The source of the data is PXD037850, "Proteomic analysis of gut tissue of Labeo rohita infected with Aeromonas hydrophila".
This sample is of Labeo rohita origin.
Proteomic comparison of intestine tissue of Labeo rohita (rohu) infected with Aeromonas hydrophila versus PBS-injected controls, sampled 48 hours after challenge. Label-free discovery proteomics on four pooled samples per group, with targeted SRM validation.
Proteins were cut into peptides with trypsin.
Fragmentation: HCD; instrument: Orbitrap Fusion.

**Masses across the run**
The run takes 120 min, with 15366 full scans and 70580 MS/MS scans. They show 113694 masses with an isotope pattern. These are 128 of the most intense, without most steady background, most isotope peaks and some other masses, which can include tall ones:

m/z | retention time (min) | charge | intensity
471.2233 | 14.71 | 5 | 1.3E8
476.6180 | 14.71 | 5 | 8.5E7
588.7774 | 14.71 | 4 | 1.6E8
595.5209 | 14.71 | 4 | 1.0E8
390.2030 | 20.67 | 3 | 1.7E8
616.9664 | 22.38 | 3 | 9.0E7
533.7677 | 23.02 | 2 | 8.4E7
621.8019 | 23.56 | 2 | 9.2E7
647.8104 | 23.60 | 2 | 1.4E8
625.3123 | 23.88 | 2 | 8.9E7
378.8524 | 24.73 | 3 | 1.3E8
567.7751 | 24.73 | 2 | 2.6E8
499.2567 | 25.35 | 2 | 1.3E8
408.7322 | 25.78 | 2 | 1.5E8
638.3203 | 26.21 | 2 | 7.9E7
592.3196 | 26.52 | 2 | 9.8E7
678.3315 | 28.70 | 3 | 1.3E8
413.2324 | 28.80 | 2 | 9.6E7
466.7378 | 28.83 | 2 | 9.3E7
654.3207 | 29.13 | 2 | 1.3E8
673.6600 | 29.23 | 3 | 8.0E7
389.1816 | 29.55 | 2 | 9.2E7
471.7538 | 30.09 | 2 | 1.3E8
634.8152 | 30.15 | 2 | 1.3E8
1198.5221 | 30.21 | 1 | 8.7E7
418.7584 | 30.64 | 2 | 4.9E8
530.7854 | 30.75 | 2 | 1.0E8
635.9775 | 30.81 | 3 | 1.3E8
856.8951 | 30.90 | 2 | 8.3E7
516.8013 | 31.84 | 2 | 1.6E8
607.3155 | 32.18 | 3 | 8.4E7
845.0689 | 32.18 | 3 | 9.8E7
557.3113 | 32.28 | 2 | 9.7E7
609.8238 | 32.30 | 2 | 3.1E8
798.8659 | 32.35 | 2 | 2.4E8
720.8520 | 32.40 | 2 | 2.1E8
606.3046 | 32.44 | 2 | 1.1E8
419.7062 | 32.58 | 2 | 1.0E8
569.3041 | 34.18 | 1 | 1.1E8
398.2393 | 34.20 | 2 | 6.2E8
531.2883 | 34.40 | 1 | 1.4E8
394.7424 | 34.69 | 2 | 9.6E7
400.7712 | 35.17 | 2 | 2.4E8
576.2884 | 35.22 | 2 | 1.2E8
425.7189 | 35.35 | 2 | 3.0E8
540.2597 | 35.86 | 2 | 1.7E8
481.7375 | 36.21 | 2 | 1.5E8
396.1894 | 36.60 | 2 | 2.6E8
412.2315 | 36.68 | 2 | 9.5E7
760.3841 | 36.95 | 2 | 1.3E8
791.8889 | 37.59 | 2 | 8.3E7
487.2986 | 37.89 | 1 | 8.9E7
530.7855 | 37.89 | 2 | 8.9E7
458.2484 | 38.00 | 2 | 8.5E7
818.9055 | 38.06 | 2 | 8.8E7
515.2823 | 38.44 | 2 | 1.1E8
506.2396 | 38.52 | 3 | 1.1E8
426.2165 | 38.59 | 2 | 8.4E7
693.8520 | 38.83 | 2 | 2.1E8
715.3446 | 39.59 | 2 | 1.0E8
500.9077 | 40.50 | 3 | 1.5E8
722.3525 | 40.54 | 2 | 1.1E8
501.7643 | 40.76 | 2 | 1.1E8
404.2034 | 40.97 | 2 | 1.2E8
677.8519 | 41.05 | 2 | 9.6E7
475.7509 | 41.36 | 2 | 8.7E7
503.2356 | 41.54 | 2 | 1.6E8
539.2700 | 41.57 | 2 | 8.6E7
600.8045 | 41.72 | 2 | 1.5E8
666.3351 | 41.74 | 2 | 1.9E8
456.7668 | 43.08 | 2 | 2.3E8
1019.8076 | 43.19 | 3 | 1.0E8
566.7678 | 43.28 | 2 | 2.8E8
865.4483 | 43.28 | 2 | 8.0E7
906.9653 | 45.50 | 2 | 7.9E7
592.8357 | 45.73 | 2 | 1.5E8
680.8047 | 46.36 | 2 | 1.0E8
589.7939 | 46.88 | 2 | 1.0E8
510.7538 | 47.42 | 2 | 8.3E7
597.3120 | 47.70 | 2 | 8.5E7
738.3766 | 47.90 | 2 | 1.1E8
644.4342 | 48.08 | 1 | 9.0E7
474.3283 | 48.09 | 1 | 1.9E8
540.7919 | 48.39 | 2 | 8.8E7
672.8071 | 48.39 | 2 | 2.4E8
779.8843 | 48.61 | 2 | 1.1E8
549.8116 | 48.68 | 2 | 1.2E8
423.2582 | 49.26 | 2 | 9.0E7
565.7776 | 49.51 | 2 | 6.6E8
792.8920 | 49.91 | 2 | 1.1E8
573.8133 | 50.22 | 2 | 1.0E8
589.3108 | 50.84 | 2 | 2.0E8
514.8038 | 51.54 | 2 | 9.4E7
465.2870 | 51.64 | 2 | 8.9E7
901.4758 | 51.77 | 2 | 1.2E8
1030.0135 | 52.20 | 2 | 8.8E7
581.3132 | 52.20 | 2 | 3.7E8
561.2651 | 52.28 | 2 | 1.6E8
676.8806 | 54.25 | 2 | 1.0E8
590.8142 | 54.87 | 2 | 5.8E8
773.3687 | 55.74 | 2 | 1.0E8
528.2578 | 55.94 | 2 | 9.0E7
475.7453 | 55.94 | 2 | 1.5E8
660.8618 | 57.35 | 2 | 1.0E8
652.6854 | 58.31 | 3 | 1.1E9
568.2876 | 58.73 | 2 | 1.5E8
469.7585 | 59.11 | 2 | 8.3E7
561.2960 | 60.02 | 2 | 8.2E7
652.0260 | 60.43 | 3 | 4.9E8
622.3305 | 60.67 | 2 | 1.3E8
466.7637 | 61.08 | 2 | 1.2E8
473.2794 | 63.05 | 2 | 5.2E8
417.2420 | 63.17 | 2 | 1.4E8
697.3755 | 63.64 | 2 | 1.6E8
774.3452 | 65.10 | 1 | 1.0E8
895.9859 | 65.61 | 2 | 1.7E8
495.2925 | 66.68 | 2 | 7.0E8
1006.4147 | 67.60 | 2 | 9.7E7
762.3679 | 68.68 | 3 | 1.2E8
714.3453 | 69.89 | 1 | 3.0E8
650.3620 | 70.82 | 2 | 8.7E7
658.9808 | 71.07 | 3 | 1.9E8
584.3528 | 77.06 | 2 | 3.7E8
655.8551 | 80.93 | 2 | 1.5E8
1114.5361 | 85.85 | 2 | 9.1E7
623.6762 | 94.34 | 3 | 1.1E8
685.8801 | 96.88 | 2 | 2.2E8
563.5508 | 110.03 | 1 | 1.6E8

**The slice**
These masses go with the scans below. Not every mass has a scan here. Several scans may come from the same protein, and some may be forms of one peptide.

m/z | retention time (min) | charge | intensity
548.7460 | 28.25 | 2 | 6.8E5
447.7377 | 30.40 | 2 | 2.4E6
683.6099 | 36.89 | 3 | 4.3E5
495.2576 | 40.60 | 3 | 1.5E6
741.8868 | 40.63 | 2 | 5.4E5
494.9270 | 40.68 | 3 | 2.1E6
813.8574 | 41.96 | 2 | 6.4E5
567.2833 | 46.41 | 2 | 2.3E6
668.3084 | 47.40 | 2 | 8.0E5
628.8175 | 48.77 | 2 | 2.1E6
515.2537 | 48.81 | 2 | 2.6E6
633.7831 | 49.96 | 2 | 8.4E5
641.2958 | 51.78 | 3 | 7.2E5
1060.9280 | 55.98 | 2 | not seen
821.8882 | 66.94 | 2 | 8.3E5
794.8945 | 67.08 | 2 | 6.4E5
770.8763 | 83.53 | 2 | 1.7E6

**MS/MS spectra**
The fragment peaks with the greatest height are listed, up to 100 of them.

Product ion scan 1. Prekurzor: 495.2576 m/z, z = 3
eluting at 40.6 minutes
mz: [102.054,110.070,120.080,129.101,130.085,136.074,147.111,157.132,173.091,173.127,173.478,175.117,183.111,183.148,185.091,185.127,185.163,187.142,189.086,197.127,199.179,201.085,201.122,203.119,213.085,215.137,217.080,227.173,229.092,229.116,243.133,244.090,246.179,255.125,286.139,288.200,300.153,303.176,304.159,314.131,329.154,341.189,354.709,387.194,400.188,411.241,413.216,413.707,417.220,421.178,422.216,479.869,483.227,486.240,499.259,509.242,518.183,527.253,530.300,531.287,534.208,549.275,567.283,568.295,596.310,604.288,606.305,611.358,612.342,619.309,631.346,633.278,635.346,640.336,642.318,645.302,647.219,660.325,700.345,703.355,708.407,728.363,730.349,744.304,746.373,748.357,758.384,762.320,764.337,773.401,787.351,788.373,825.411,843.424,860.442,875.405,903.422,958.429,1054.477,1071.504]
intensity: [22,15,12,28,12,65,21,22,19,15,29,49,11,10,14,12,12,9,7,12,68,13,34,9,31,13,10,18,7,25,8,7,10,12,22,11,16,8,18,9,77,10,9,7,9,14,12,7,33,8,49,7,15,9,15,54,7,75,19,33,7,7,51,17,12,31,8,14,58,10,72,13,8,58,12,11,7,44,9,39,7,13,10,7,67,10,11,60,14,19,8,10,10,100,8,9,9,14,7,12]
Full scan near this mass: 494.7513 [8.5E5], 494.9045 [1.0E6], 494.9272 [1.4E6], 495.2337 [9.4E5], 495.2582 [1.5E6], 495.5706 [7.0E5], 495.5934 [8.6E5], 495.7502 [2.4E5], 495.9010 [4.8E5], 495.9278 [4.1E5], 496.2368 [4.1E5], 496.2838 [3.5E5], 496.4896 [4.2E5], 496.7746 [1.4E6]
What it could be:
* RGDPTLPDTINQR picked at isotope +1 (0.90)
Source protein: Basement membrane-specific heparan sulfate proteoglycan core-like protein (ROHU_029862, A0A498LVR7)
Ion assignments: 843.424 y7, 329.154 b3, 527.253 b5, 631.346 y5, 746.373 y6, 640.336 b6, 612.342 a6, 509.242 b5-H2O, 422.216 y7^2+, 175.117 y1, 417.220 y3, 530.300 y4, 499.259 a5, 728.363 y6-H2O, 255.125 b5-H2O^2+, 825.411 y7-H2O, 314.131 int DPT, 400.188 y3-NH3, 303.176 y2, 413.707 y7-NH3^2+

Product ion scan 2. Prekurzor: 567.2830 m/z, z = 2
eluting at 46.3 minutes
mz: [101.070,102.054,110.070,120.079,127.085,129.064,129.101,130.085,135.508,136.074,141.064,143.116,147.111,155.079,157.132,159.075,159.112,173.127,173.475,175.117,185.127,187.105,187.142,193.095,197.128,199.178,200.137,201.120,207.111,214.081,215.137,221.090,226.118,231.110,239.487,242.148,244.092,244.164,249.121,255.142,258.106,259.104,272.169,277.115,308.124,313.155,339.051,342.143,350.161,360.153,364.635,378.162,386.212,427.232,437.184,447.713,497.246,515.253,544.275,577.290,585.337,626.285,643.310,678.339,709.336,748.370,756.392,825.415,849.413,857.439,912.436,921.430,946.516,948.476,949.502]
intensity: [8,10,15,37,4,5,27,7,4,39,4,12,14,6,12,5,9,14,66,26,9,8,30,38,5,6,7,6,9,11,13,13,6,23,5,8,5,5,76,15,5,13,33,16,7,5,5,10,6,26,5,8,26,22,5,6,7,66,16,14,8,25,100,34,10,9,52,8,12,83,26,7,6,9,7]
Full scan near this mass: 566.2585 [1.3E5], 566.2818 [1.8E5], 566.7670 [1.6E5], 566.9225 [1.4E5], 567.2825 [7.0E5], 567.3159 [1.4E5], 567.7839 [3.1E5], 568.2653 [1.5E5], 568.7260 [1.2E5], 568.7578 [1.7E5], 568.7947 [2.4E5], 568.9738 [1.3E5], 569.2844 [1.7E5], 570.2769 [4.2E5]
What it could be:
* EFTLQENPR (0.99)
Source protein: Basement membrane-specific heparan sulfate proteoglycan core-like protein (ROHU_029862, A0A498LVR7)
Ion assignments: 643.310 y5, 857.439 y7, 249.121 a2, 515.253 y4, 756.392 y6, 120.079 immonium F, 272.169 y2, 187.142 int TL-CO, 175.117 y1, 360.153 b3-H2O, 386.212 y3, 626.285 y5-NH3, 277.115 b2, 255.142 y2-NH3, 215.137 int TL, 259.104 b2-H2O, 102.054 a1, 101.070 immonium Q, 378.162 b3, 242.148 int LQ, 497.246 y4-H2O, 258.106 int QE, 313.155 y5-H2O^2+, 197.128 int TL-H2O, 244.092 int EN

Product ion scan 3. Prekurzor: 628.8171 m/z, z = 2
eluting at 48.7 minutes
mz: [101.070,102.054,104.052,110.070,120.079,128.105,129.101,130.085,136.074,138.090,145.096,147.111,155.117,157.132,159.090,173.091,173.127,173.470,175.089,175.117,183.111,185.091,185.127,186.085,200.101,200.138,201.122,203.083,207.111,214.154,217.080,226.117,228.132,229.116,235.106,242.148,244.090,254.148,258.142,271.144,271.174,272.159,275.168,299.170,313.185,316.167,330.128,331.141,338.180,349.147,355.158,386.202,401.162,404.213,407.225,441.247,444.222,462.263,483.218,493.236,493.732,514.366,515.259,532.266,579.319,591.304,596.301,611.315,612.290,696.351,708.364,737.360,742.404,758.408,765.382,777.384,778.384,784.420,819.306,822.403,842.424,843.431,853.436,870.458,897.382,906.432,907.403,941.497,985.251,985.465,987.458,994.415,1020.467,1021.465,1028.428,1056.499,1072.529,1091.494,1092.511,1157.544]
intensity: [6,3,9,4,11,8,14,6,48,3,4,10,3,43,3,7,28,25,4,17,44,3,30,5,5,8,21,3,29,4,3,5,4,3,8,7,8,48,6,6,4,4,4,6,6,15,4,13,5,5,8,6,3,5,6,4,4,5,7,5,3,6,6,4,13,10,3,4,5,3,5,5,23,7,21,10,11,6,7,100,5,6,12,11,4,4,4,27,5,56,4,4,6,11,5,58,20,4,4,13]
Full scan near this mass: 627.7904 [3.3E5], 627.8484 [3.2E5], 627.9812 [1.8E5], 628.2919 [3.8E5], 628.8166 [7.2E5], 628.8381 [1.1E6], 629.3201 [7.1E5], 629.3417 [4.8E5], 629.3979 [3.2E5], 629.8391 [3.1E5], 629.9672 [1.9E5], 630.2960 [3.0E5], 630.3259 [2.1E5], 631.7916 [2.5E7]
What it could be:
* VTAYGGELQYR (0.99)
Source protein: Basement membrane-specific heparan sulfate proteoglycan core-like protein (ROHU_029862, A0A498LVR7)
Ion assignments: 822.403 y7, 1056.499 y9, 985.465 y8, 136.074 immonium Y, 254.148 b3-H2O, 183.111 b2-H2O, 173.127 a2, 201.122 b2, 765.382 y6, 175.117 y1, 579.319 y4, 1157.544 y10, 244.090 int GGE, 242.148 int LQ, 173.091 int TA, 101.070 immonium Q, 708.364 y5, 338.180 y2, 493.236 y8^2+, 272.159 b3, 145.096 int TA-CO, 214.154 int LQ-CO, 102.054 immonium E
Further peaks fit a co-eluting peptide: YANEWETSVR (2+), giving 235.106 b2, 349.147 b3, 462.263 y4, 591.304 y5, 777.384 y6, 1020.467 y8

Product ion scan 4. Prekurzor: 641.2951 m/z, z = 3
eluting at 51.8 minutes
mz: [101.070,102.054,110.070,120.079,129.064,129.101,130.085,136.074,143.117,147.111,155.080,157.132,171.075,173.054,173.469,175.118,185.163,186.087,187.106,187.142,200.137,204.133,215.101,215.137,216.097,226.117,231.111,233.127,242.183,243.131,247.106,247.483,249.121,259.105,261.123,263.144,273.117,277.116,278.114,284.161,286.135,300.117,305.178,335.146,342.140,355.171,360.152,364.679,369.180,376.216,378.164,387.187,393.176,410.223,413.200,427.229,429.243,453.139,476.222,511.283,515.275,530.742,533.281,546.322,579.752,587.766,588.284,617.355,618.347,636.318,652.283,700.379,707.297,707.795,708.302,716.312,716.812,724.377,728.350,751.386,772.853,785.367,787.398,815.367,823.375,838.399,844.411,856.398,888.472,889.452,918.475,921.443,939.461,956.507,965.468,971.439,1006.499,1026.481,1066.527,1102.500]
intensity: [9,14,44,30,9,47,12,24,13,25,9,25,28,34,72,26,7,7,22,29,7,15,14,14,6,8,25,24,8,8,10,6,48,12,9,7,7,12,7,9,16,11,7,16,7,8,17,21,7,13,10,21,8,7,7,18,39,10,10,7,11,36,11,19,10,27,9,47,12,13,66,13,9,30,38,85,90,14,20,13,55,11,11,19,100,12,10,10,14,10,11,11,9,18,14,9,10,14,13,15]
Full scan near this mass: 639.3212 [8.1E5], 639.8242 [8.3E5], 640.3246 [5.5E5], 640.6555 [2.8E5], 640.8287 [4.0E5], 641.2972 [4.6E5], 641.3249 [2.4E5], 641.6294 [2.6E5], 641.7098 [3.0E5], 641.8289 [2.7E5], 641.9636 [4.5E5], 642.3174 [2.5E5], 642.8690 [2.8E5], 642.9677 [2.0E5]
Relative to scan 2, this peptide measures about 788.31 Da heavier. The peaks in common include that scan's b2, b3 and y1.
What it could be:
* EFTLQENPRDVEEC(+57.02)R (0.99)
Source protein: Basement membrane-specific heparan sulfate proteoglycan core-like protein (ROHU_029862, A0A498LVR7)
Ion assignments: 823.375 y13^2+, 716.812 y11^2+ isotope, 716.312 y11^2+, 652.283 y10^2+, 772.853 y12^2+, 249.121 a2, 708.302 y11-NH3^2+ isotope, 530.742 y8^2+, 707.795 y11-NH3^2+, 120.079 immonium F, 587.766 y9^2+, 175.118 y1, 360.152 b3-H2O, 335.146 y2, 102.054 a1, 277.116 b2, 259.105 b2-H2O, 378.164 b3, 101.070 immonium Q

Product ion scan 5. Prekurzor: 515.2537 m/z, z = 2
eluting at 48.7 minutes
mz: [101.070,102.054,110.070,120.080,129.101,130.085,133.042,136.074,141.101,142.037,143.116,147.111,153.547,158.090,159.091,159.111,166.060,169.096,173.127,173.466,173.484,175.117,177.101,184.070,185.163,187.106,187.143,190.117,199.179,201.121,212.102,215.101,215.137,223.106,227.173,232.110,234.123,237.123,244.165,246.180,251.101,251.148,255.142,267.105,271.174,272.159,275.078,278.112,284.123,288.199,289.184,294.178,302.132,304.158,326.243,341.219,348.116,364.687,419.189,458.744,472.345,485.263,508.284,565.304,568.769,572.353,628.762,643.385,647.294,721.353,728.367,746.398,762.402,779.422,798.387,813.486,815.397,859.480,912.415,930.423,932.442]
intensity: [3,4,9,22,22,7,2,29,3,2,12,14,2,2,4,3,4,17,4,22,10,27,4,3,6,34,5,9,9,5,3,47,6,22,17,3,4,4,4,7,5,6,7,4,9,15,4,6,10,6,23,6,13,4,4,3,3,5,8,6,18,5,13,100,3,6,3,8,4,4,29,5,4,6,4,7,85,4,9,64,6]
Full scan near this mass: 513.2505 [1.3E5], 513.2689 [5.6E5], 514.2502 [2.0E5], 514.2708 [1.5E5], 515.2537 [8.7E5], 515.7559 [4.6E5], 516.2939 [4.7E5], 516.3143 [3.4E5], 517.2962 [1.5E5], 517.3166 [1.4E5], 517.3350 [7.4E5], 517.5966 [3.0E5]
What it could be:
* VDSYGGYLR (0.99)
Source protein: Basement membrane-specific heparan sulfate proteoglycan core-like protein (ROHU_029862, A0A498LVR7)
Ion assignments: 565.304 y5, 815.397 y7, 930.423 y8, 215.101 b2, 187.106 a2, 728.367 y6, 136.074 immonium Y, 175.117 y1, 223.106 int SY-CO, 302.132 b3, 508.284 y4, 284.123 b3-H2O, 271.174 y2-NH3, 912.415 y8-H2O, 278.112 int YGG, 288.199 y2, 251.101 int SY, 364.687 y6^2+, 158.090 y1-NH3

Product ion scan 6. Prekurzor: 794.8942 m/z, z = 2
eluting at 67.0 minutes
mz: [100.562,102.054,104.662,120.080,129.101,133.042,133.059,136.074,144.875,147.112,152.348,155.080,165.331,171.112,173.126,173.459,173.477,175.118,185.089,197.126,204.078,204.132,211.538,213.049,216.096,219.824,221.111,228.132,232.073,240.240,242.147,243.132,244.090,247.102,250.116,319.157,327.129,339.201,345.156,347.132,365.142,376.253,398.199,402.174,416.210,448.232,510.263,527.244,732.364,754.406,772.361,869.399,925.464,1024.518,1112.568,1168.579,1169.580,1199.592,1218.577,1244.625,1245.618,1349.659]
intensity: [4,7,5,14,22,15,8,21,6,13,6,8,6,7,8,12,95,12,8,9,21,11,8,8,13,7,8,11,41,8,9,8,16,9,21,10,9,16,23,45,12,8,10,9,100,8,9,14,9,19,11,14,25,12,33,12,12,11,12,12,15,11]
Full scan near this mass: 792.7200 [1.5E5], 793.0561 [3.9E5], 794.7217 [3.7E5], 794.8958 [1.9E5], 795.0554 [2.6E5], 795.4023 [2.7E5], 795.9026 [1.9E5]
What it could be:
* C(+57.02)ALGYVGNPLQPN(+0.98)GK (0.98)
Source protein: Basement membrane-specific heparan sulfate proteoglycan core-like protein (ROHU_029862, A0A498LVR7)
Ion assignments: 416.210 y4, 232.073 b2, 925.464 y9, 345.156 b3, 129.101 y1-H2O, 136.074 immonium Y, 204.078 a2, 754.406 y7, 339.201 int PLQ, 1245.618 y12 isotope, 133.042 a1, 527.244 y5-NH3, 147.112 y1, 1244.625 y12, 1024.518 y10, 204.132 y2, 319.157 y3, 398.199 y4-H2O, 242.147 int ALG, 402.174 b4

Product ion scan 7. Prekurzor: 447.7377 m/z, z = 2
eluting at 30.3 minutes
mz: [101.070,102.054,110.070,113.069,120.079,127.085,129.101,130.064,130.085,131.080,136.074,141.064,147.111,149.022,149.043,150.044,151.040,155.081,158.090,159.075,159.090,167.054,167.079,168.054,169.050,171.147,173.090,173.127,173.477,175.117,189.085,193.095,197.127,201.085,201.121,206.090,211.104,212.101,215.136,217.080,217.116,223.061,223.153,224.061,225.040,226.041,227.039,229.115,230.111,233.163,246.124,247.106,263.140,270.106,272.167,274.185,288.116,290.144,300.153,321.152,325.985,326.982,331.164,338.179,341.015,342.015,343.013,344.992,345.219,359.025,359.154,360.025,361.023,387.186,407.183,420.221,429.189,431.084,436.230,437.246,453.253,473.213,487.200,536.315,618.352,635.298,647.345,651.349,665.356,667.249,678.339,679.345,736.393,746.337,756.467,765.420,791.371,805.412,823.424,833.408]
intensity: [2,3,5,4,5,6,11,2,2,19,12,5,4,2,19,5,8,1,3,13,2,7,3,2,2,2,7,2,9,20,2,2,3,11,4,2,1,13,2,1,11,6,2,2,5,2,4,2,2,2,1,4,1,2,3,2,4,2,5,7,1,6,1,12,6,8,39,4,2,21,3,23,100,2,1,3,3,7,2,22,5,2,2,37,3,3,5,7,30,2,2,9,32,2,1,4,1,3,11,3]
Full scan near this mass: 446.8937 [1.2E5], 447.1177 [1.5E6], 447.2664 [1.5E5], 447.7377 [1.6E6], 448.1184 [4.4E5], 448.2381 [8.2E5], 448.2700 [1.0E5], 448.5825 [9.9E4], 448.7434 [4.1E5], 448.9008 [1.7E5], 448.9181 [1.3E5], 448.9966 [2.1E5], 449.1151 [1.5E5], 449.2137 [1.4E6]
What it could be:
* ASAEVVYR (0.99)
Source protein: Basement membrane-specific heparan sulfate proteoglycan core-like protein (ROHU_029862, A0A498LVR7)
Ion assignments: 536.315 y4, 736.393 y6, 665.356 y5, 437.246 y3, 175.117 y1, 131.080 a2, 159.075 b2, 212.101 b3-H2O, 136.074 immonium Y, 338.179 y2, 823.424 y7, 321.152 y2-NH3, 647.345 y5-H2O, 141.064 b2-H2O, 300.153 int AEV, 288.116 int SAE, 359.154 b4, 102.054 immonium E, 158.090 y1-NH3, 805.412 y7-H2O, 420.221 y3-NH3, 387.186 int SAEV, 270.106 int SAE-H2O, 230.111 b3

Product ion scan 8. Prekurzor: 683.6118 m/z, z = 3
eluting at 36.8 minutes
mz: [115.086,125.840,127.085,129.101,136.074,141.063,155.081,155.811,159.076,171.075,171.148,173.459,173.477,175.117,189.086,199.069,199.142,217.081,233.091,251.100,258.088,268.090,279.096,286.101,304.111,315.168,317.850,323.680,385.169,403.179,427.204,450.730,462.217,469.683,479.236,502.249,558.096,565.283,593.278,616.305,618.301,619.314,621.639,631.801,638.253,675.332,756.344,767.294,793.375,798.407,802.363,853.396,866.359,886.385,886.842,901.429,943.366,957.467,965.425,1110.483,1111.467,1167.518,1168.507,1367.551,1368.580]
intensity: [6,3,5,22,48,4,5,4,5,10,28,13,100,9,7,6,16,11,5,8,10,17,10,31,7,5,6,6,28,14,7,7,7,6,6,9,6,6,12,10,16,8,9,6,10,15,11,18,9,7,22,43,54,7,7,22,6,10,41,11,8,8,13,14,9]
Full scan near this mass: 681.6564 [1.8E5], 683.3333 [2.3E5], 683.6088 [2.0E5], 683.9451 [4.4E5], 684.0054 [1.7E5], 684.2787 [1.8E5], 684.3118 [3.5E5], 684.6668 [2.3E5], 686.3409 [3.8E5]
What it could be:
* YDDC(+57.02)KPC(+57.02)PC(+57.02)PYTETSR (0.99)
Source protein: Basement membrane-specific heparan sulfate proteoglycan core-like protein (ROHU_029862, A0A498LVR7)
Ion assignments: 136.074 immonium Y, 853.396 y7, 1367.551 y11, 593.278 y5, 756.344 y6, 1110.483 y9, 279.096 b2, 175.117 y1, 251.100 a2, 427.204 y7^2+, 943.366 y15^2+
Further peaks fit a co-eluting peptide: DTSVVVEM(+15.99)DNSR (2+), giving 217.081 b2, 304.111 b3, 403.179 b4, 502.249 b5, 638.253 y5, 767.294 y6, 866.359 y7, 965.425 y8

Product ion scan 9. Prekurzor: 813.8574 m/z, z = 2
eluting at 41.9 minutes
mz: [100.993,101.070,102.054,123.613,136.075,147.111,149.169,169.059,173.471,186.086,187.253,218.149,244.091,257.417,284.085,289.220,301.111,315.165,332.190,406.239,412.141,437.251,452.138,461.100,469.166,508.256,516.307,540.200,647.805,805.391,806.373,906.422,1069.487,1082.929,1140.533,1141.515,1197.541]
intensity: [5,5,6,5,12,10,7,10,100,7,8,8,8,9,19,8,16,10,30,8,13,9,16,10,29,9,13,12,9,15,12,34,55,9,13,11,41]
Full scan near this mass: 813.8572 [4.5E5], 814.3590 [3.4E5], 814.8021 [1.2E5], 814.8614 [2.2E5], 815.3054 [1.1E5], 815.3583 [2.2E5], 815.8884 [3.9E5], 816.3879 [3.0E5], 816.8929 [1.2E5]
What it could be:
* EGDQGAYTC(+57.02)EAINAK (0.99)
Source protein: Basement membrane-specific heparan sulfate proteoglycan core-like protein (ROHU_029862, A0A498LVR7)
Ion assignments: 1069.487 y9, 1197.541 y11, 906.422 y8, 332.190 y3, 469.166 b5-H2O, 284.085 b3-H2O, 301.111 int GDQ, 805.391 y7, 516.307 y5, 1140.533 y10, 412.141 b4-H2O, 136.075 immonium Y, 540.200 b6-H2O, 147.111 y1, 315.165 y3-NH3, 169.059 b2-H2O, 244.091 int DQ, 218.149 y2, 186.086 int QG, 102.054 a1, 101.070 immonium Q

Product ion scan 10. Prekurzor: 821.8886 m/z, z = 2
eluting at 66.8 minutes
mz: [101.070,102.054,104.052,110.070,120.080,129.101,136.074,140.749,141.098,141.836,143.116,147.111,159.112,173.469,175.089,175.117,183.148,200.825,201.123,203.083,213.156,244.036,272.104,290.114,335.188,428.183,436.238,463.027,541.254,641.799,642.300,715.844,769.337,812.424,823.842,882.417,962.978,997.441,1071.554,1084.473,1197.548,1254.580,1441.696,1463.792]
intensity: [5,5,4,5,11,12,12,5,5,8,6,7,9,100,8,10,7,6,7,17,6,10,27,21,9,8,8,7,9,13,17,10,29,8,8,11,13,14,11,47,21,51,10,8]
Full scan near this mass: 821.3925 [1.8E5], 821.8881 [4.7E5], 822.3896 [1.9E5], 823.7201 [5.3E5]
What it could be:
* MASVGLSDISMDTTSK (0.99)
Source protein: Basement membrane-specific heparan sulfate proteoglycan core-like protein (ROHU_029862, A0A498LVR7)
Ion assignments: 1254.580 y12, 1084.473 y10, 769.337 y7, 272.104 b3-H2O, 290.114 b3, 1197.548 y11, 203.083 b2, 997.441 y9, 129.101 y1-H2O, 882.417 y8, 335.188 y3, 436.238 y4, 175.089 a2, 147.111 y1, 201.123 int LS, 104.052 immonium M

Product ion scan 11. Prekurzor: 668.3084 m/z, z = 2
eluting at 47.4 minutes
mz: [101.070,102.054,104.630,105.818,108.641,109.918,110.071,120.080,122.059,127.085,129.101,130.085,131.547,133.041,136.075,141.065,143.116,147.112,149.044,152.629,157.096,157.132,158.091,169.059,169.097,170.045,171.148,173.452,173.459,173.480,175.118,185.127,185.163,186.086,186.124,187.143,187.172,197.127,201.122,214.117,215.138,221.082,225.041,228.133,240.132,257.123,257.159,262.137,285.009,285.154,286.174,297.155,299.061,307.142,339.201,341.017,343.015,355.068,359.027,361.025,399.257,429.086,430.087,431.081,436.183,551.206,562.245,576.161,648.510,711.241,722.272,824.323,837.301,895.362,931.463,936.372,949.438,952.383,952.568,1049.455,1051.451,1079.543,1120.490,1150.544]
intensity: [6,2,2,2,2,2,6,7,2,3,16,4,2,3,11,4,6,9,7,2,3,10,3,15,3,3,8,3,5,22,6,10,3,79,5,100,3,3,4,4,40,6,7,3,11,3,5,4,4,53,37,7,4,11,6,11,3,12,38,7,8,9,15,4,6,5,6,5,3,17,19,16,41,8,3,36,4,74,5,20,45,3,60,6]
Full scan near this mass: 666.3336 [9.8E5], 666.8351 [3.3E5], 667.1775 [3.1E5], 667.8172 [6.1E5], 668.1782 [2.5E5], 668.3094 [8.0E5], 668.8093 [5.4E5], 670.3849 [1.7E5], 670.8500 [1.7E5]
What it could be:
* ANVVGALC(+57.02)DEC(+57.02)K (0.99)
Source protein: Basement membrane-specific heparan sulfate proteoglycan core-like protein (ROHU_029862, A0A498LVR7)
Ion assignments: 186.086 b2, 952.383 y8, 285.154 b3, 1051.451 y9, 711.241 y5, 129.101 y1-H2O, 824.323 y6, 169.059 b2-NH3, 307.142 y2, 147.112 y1, 895.362 y7, 436.183 y3, 551.206 y4, 257.159 a3, 130.085 y1-NH3, 158.091 a2, 133.041 immonium C(cam), 228.133 int VGA, 102.054 immonium E
Further peaks fit a co-eluting peptide: TIALVDC(+57.02)GNEDK (2+), giving 215.138 b2, 262.137 y2, 286.174 b3, 399.257 b4, 562.245 y5, 722.272 y6, 837.301 y7, 936.372 y8, 1049.455 y9, 1120.490 y10

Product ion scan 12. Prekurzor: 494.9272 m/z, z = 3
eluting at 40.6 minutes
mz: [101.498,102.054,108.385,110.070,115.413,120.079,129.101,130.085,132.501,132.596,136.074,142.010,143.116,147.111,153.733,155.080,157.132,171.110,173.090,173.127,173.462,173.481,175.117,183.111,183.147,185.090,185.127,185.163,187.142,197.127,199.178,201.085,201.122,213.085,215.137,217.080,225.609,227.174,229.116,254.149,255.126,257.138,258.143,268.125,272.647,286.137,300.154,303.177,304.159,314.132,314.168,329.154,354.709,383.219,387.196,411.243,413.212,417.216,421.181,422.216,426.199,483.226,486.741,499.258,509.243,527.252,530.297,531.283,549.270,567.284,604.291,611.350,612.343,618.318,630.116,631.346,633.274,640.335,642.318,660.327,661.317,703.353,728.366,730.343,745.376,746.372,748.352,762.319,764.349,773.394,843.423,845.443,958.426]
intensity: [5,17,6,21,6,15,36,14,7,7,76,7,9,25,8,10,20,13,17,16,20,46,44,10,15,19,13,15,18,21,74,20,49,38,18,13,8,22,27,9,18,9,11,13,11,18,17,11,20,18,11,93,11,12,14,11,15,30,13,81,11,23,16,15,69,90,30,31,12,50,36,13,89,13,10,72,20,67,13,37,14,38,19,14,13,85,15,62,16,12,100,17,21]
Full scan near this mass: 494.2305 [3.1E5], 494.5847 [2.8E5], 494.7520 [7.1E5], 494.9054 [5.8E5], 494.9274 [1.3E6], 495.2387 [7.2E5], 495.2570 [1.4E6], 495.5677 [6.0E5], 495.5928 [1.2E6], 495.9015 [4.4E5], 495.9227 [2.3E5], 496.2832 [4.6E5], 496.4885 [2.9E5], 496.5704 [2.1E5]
What it could be:
* RGDPTLPDTINQR (0.99)
Source protein: Basement membrane-specific heparan sulfate proteoglycan core-like protein (ROHU_029862, A0A498LVR7)
Ion assignments: 843.423 y7, 329.154 b3, 527.252 b5, 612.343 a6, 746.372 y6, 422.216 y7^2+, 631.346 y5, 509.243 b5-H2O, 640.335 b6, 175.117 y1, 530.297 y4, 417.216 y3, 728.366 y6-H2O, 255.126 b5-H2O^2+, 314.132 int DPT, 413.212 y7-H2O^2+, 499.258 a5, 303.177 y2, 257.138 y4-NH3^2+

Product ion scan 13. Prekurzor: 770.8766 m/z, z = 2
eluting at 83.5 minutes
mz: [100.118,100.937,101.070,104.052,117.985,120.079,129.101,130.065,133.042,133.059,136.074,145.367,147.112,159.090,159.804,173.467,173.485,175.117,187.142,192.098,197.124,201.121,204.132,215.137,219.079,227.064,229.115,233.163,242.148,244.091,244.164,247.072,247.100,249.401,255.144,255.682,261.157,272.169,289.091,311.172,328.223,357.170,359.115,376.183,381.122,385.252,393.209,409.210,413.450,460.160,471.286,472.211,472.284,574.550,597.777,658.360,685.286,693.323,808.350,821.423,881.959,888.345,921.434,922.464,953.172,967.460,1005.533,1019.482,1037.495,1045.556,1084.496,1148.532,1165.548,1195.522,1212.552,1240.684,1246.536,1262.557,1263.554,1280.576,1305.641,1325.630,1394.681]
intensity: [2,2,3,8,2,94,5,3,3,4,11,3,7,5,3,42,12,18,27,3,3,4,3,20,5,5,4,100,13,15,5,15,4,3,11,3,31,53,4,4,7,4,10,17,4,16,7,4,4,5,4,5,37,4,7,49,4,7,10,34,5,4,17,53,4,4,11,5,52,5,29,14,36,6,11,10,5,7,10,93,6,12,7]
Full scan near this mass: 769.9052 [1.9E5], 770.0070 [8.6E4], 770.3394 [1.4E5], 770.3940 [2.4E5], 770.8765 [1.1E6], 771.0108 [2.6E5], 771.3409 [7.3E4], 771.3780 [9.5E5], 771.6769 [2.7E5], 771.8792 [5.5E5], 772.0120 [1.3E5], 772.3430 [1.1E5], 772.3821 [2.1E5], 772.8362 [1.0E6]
What it could be:
* FLDQDTYWSLPR (0.99)
Source protein: Basement membrane-specific heparan sulfate proteoglycan core-like protein (ROHU_029862, A0A498LVR7)
Ion assignments: 233.163 a2, 120.079 immonium F, 1280.576 y10, 272.169 y2, 922.464 y7, 1037.495 y8, 658.360 y5, 472.284 y4, 1165.548 y9, 821.423 y6, 261.157 b2, 175.117 y1, 376.183 b3, 385.252 y3, 244.091 int DQ, 1148.532 y9-NH3, 136.074 immonium Y, 255.144 y2-NH3, 1263.554 y10-NH3, 359.115 int DQD, 1262.557 y10-H2O, 159.090 immonium W, 460.160 int DQDT, 1019.482 y8-H2O, 229.115 int LD, 357.170 int LDQ, 201.121 int SL, 101.070 immonium Q

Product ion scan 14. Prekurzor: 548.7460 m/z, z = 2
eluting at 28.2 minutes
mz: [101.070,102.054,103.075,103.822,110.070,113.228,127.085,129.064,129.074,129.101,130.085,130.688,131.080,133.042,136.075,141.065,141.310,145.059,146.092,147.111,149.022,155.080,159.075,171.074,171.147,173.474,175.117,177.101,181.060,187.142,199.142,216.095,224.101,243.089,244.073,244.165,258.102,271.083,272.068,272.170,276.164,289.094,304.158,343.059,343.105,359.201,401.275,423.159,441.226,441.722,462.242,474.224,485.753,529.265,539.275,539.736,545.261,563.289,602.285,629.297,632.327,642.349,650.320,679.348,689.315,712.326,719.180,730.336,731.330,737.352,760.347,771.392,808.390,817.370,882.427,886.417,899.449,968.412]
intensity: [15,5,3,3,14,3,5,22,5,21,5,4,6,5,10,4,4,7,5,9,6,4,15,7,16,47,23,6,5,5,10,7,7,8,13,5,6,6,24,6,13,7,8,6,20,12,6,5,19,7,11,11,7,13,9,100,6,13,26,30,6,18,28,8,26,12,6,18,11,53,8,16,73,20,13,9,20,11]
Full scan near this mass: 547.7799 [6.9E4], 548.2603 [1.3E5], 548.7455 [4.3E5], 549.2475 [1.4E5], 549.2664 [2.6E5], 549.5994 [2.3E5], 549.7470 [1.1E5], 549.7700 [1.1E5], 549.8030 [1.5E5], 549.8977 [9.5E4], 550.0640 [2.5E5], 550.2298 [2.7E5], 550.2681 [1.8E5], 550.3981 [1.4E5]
What it could be:
* QC(+57.02)ASSTWTR (0.99)
Source protein: Basement membrane-specific heparan sulfate proteoglycan core-like protein (ROHU_029862, A0A498LVR7)
Ion assignments: 539.736 parent-H2O^2+, 808.390 y7, 737.352 y6, 650.320 y5, 272.068 b2-NH3, 175.117 y1, 343.105 b3-NH3, 101.070 a1, 276.164 y2, 563.289 y4, 462.242 y3, 968.412 y8, 289.094 b2, 271.083 b2-H2O, 133.042 immonium C(cam)

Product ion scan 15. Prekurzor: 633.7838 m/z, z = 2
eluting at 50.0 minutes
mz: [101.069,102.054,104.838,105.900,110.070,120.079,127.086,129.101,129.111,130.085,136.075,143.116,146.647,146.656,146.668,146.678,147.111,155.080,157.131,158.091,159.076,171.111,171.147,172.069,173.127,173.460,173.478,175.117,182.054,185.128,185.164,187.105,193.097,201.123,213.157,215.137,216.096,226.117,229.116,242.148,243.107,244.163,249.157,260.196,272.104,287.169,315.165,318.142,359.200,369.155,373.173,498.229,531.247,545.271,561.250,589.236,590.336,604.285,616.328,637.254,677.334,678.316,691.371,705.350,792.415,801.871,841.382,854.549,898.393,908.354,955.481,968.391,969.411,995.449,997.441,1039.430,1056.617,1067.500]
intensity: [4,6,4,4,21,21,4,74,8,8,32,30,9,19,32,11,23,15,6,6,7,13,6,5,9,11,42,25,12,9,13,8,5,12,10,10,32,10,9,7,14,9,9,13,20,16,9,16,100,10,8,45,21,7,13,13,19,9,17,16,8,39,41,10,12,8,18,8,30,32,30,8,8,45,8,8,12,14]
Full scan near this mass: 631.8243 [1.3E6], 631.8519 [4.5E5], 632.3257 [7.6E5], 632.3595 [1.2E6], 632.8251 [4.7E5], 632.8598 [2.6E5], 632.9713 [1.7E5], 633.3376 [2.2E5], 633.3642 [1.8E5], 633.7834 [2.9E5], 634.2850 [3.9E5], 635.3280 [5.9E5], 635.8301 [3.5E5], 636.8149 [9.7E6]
What it could be:
* C(+39.99)KPGYFGDPSR (0.75)
Source protein: Basement membrane-specific heparan sulfate proteoglycan core-like protein (ROHU_029862, A0A498LVR7), if the peptide is right
Ion assignments: 359.200 y3, 498.229 y9^2+, 995.449 y9, 678.316 y6, 136.075 immonium Y, 908.354 b8, 898.393 y8, 175.117 y1, 531.247 y5, 120.079 immonium F, 272.104 b2, 841.382 y7, 637.254 int PGYFGD, 318.142 int PGY, 589.236 b5, 369.155 b3, 129.111 immonium R, 158.091 y1-NH3

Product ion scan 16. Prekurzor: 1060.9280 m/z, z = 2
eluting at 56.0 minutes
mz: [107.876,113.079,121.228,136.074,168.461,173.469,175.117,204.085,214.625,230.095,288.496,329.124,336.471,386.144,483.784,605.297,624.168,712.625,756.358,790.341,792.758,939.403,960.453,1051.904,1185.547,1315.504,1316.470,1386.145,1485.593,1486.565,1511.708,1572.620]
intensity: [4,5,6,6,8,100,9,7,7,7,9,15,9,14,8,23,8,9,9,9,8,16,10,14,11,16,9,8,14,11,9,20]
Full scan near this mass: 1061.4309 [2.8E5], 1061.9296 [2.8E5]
What it could be:
* C(+57.02)PAGYSGLSC(+57.02)ESC(+57.02)SPGFER (0.90)
Source protein: Basement membrane-specific heparan sulfate proteoglycan core-like protein (ROHU_029862, A0A498LVR7)
Ion assignments: 605.297 y5, 1572.620 y14, 329.124 b3, 1485.593 y13, 1051.904 parent-H2O^2+, 386.144 b4, 175.117 y1, 230.095 a2, 136.074 immonium Y

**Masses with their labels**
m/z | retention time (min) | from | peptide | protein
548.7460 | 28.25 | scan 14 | QC(+57.02)ASSTWTR | Basement membrane-specific heparan sulfate proteoglycan core-like protein (A0A498LVR7)
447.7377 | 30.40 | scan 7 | ASAEVVYR | Basement membrane-specific heparan sulfate proteoglycan core-like protein (A0A498LVR7)
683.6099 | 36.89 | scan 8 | YDDC(+57.02)KPC(+57.02)PC(+57.02)PYTETSR | Basement membrane-specific heparan sulfate proteoglycan core-like protein (A0A498LVR7)
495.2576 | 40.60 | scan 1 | RGDPTLPDTINQR picked at isotope +1 | Basement membrane-specific heparan sulfate proteoglycan core-like protein (A0A498LVR7)
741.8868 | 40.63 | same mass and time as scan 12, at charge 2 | RGDPTLPDTINQR | Basement membrane-specific heparan sulfate proteoglycan core-like protein (A0A498LVR7)
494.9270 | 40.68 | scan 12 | RGDPTLPDTINQR | Basement membrane-specific heparan sulfate proteoglycan core-like protein (A0A498LVR7)
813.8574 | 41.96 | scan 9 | EGDQGAYTC(+57.02)EAINAK | Basement membrane-specific heparan sulfate proteoglycan core-like protein (A0A498LVR7)
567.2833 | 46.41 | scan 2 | EFTLQENPR | Basement membrane-specific heparan sulfate proteoglycan core-like protein (A0A498LVR7)
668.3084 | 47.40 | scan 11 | ANVVGALC(+57.02)DEC(+57.02)K | Basement membrane-specific heparan sulfate proteoglycan core-like protein (A0A498LVR7)
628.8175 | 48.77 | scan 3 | VTAYGGELQYR | Basement membrane-specific heparan sulfate proteoglycan core-like protein (A0A498LVR7)
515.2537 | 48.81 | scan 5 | VDSYGGYLR | Basement membrane-specific heparan sulfate proteoglycan core-like protein (A0A498LVR7)
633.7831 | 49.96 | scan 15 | C(+39.99)KPGYFGDPSR (uncertain) | Basement membrane-specific heparan sulfate proteoglycan core-like protein (A0A498LVR7), if the peptide is right
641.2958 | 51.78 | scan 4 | EFTLQENPRDVEEC(+57.02)R | Basement membrane-specific heparan sulfate proteoglycan core-like protein (A0A498LVR7)
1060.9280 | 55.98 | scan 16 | C(+57.02)PAGYSGLSC(+57.02)ESC(+57.02)SPGFER | Basement membrane-specific heparan sulfate proteoglycan core-like protein (A0A498LVR7)
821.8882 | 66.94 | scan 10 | MASVGLSDISMDTTSK | Basement membrane-specific heparan sulfate proteoglycan core-like protein (A0A498LVR7)
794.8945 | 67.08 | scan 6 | C(+57.02)ALGYVGNPLQPN(+0.98)GK | Basement membrane-specific heparan sulfate proteoglycan core-like protein (A0A498LVR7)
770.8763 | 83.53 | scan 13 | FLDQDTYWSLPR | Basement membrane-specific heparan sulfate proteoglycan core-like protein (A0A498LVR7)

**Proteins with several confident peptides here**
- Scans 1, 2, 3, 4, 5, 6, 7, 8, 9, 10, 11, 12, 13, 14 and 16: 14 peptides of Basement membrane-specific heparan sulfate proteoglycan core-like protein (ROHU_029862, A0A498LVR7). These scans cover residues 17-31, 164-175, 182-190, 223-235, 277-326, 382-397, 428-442, 470-481, 506-514, 545-552 and 575-585 of its 4480 residues. Scan 15 may belong here too.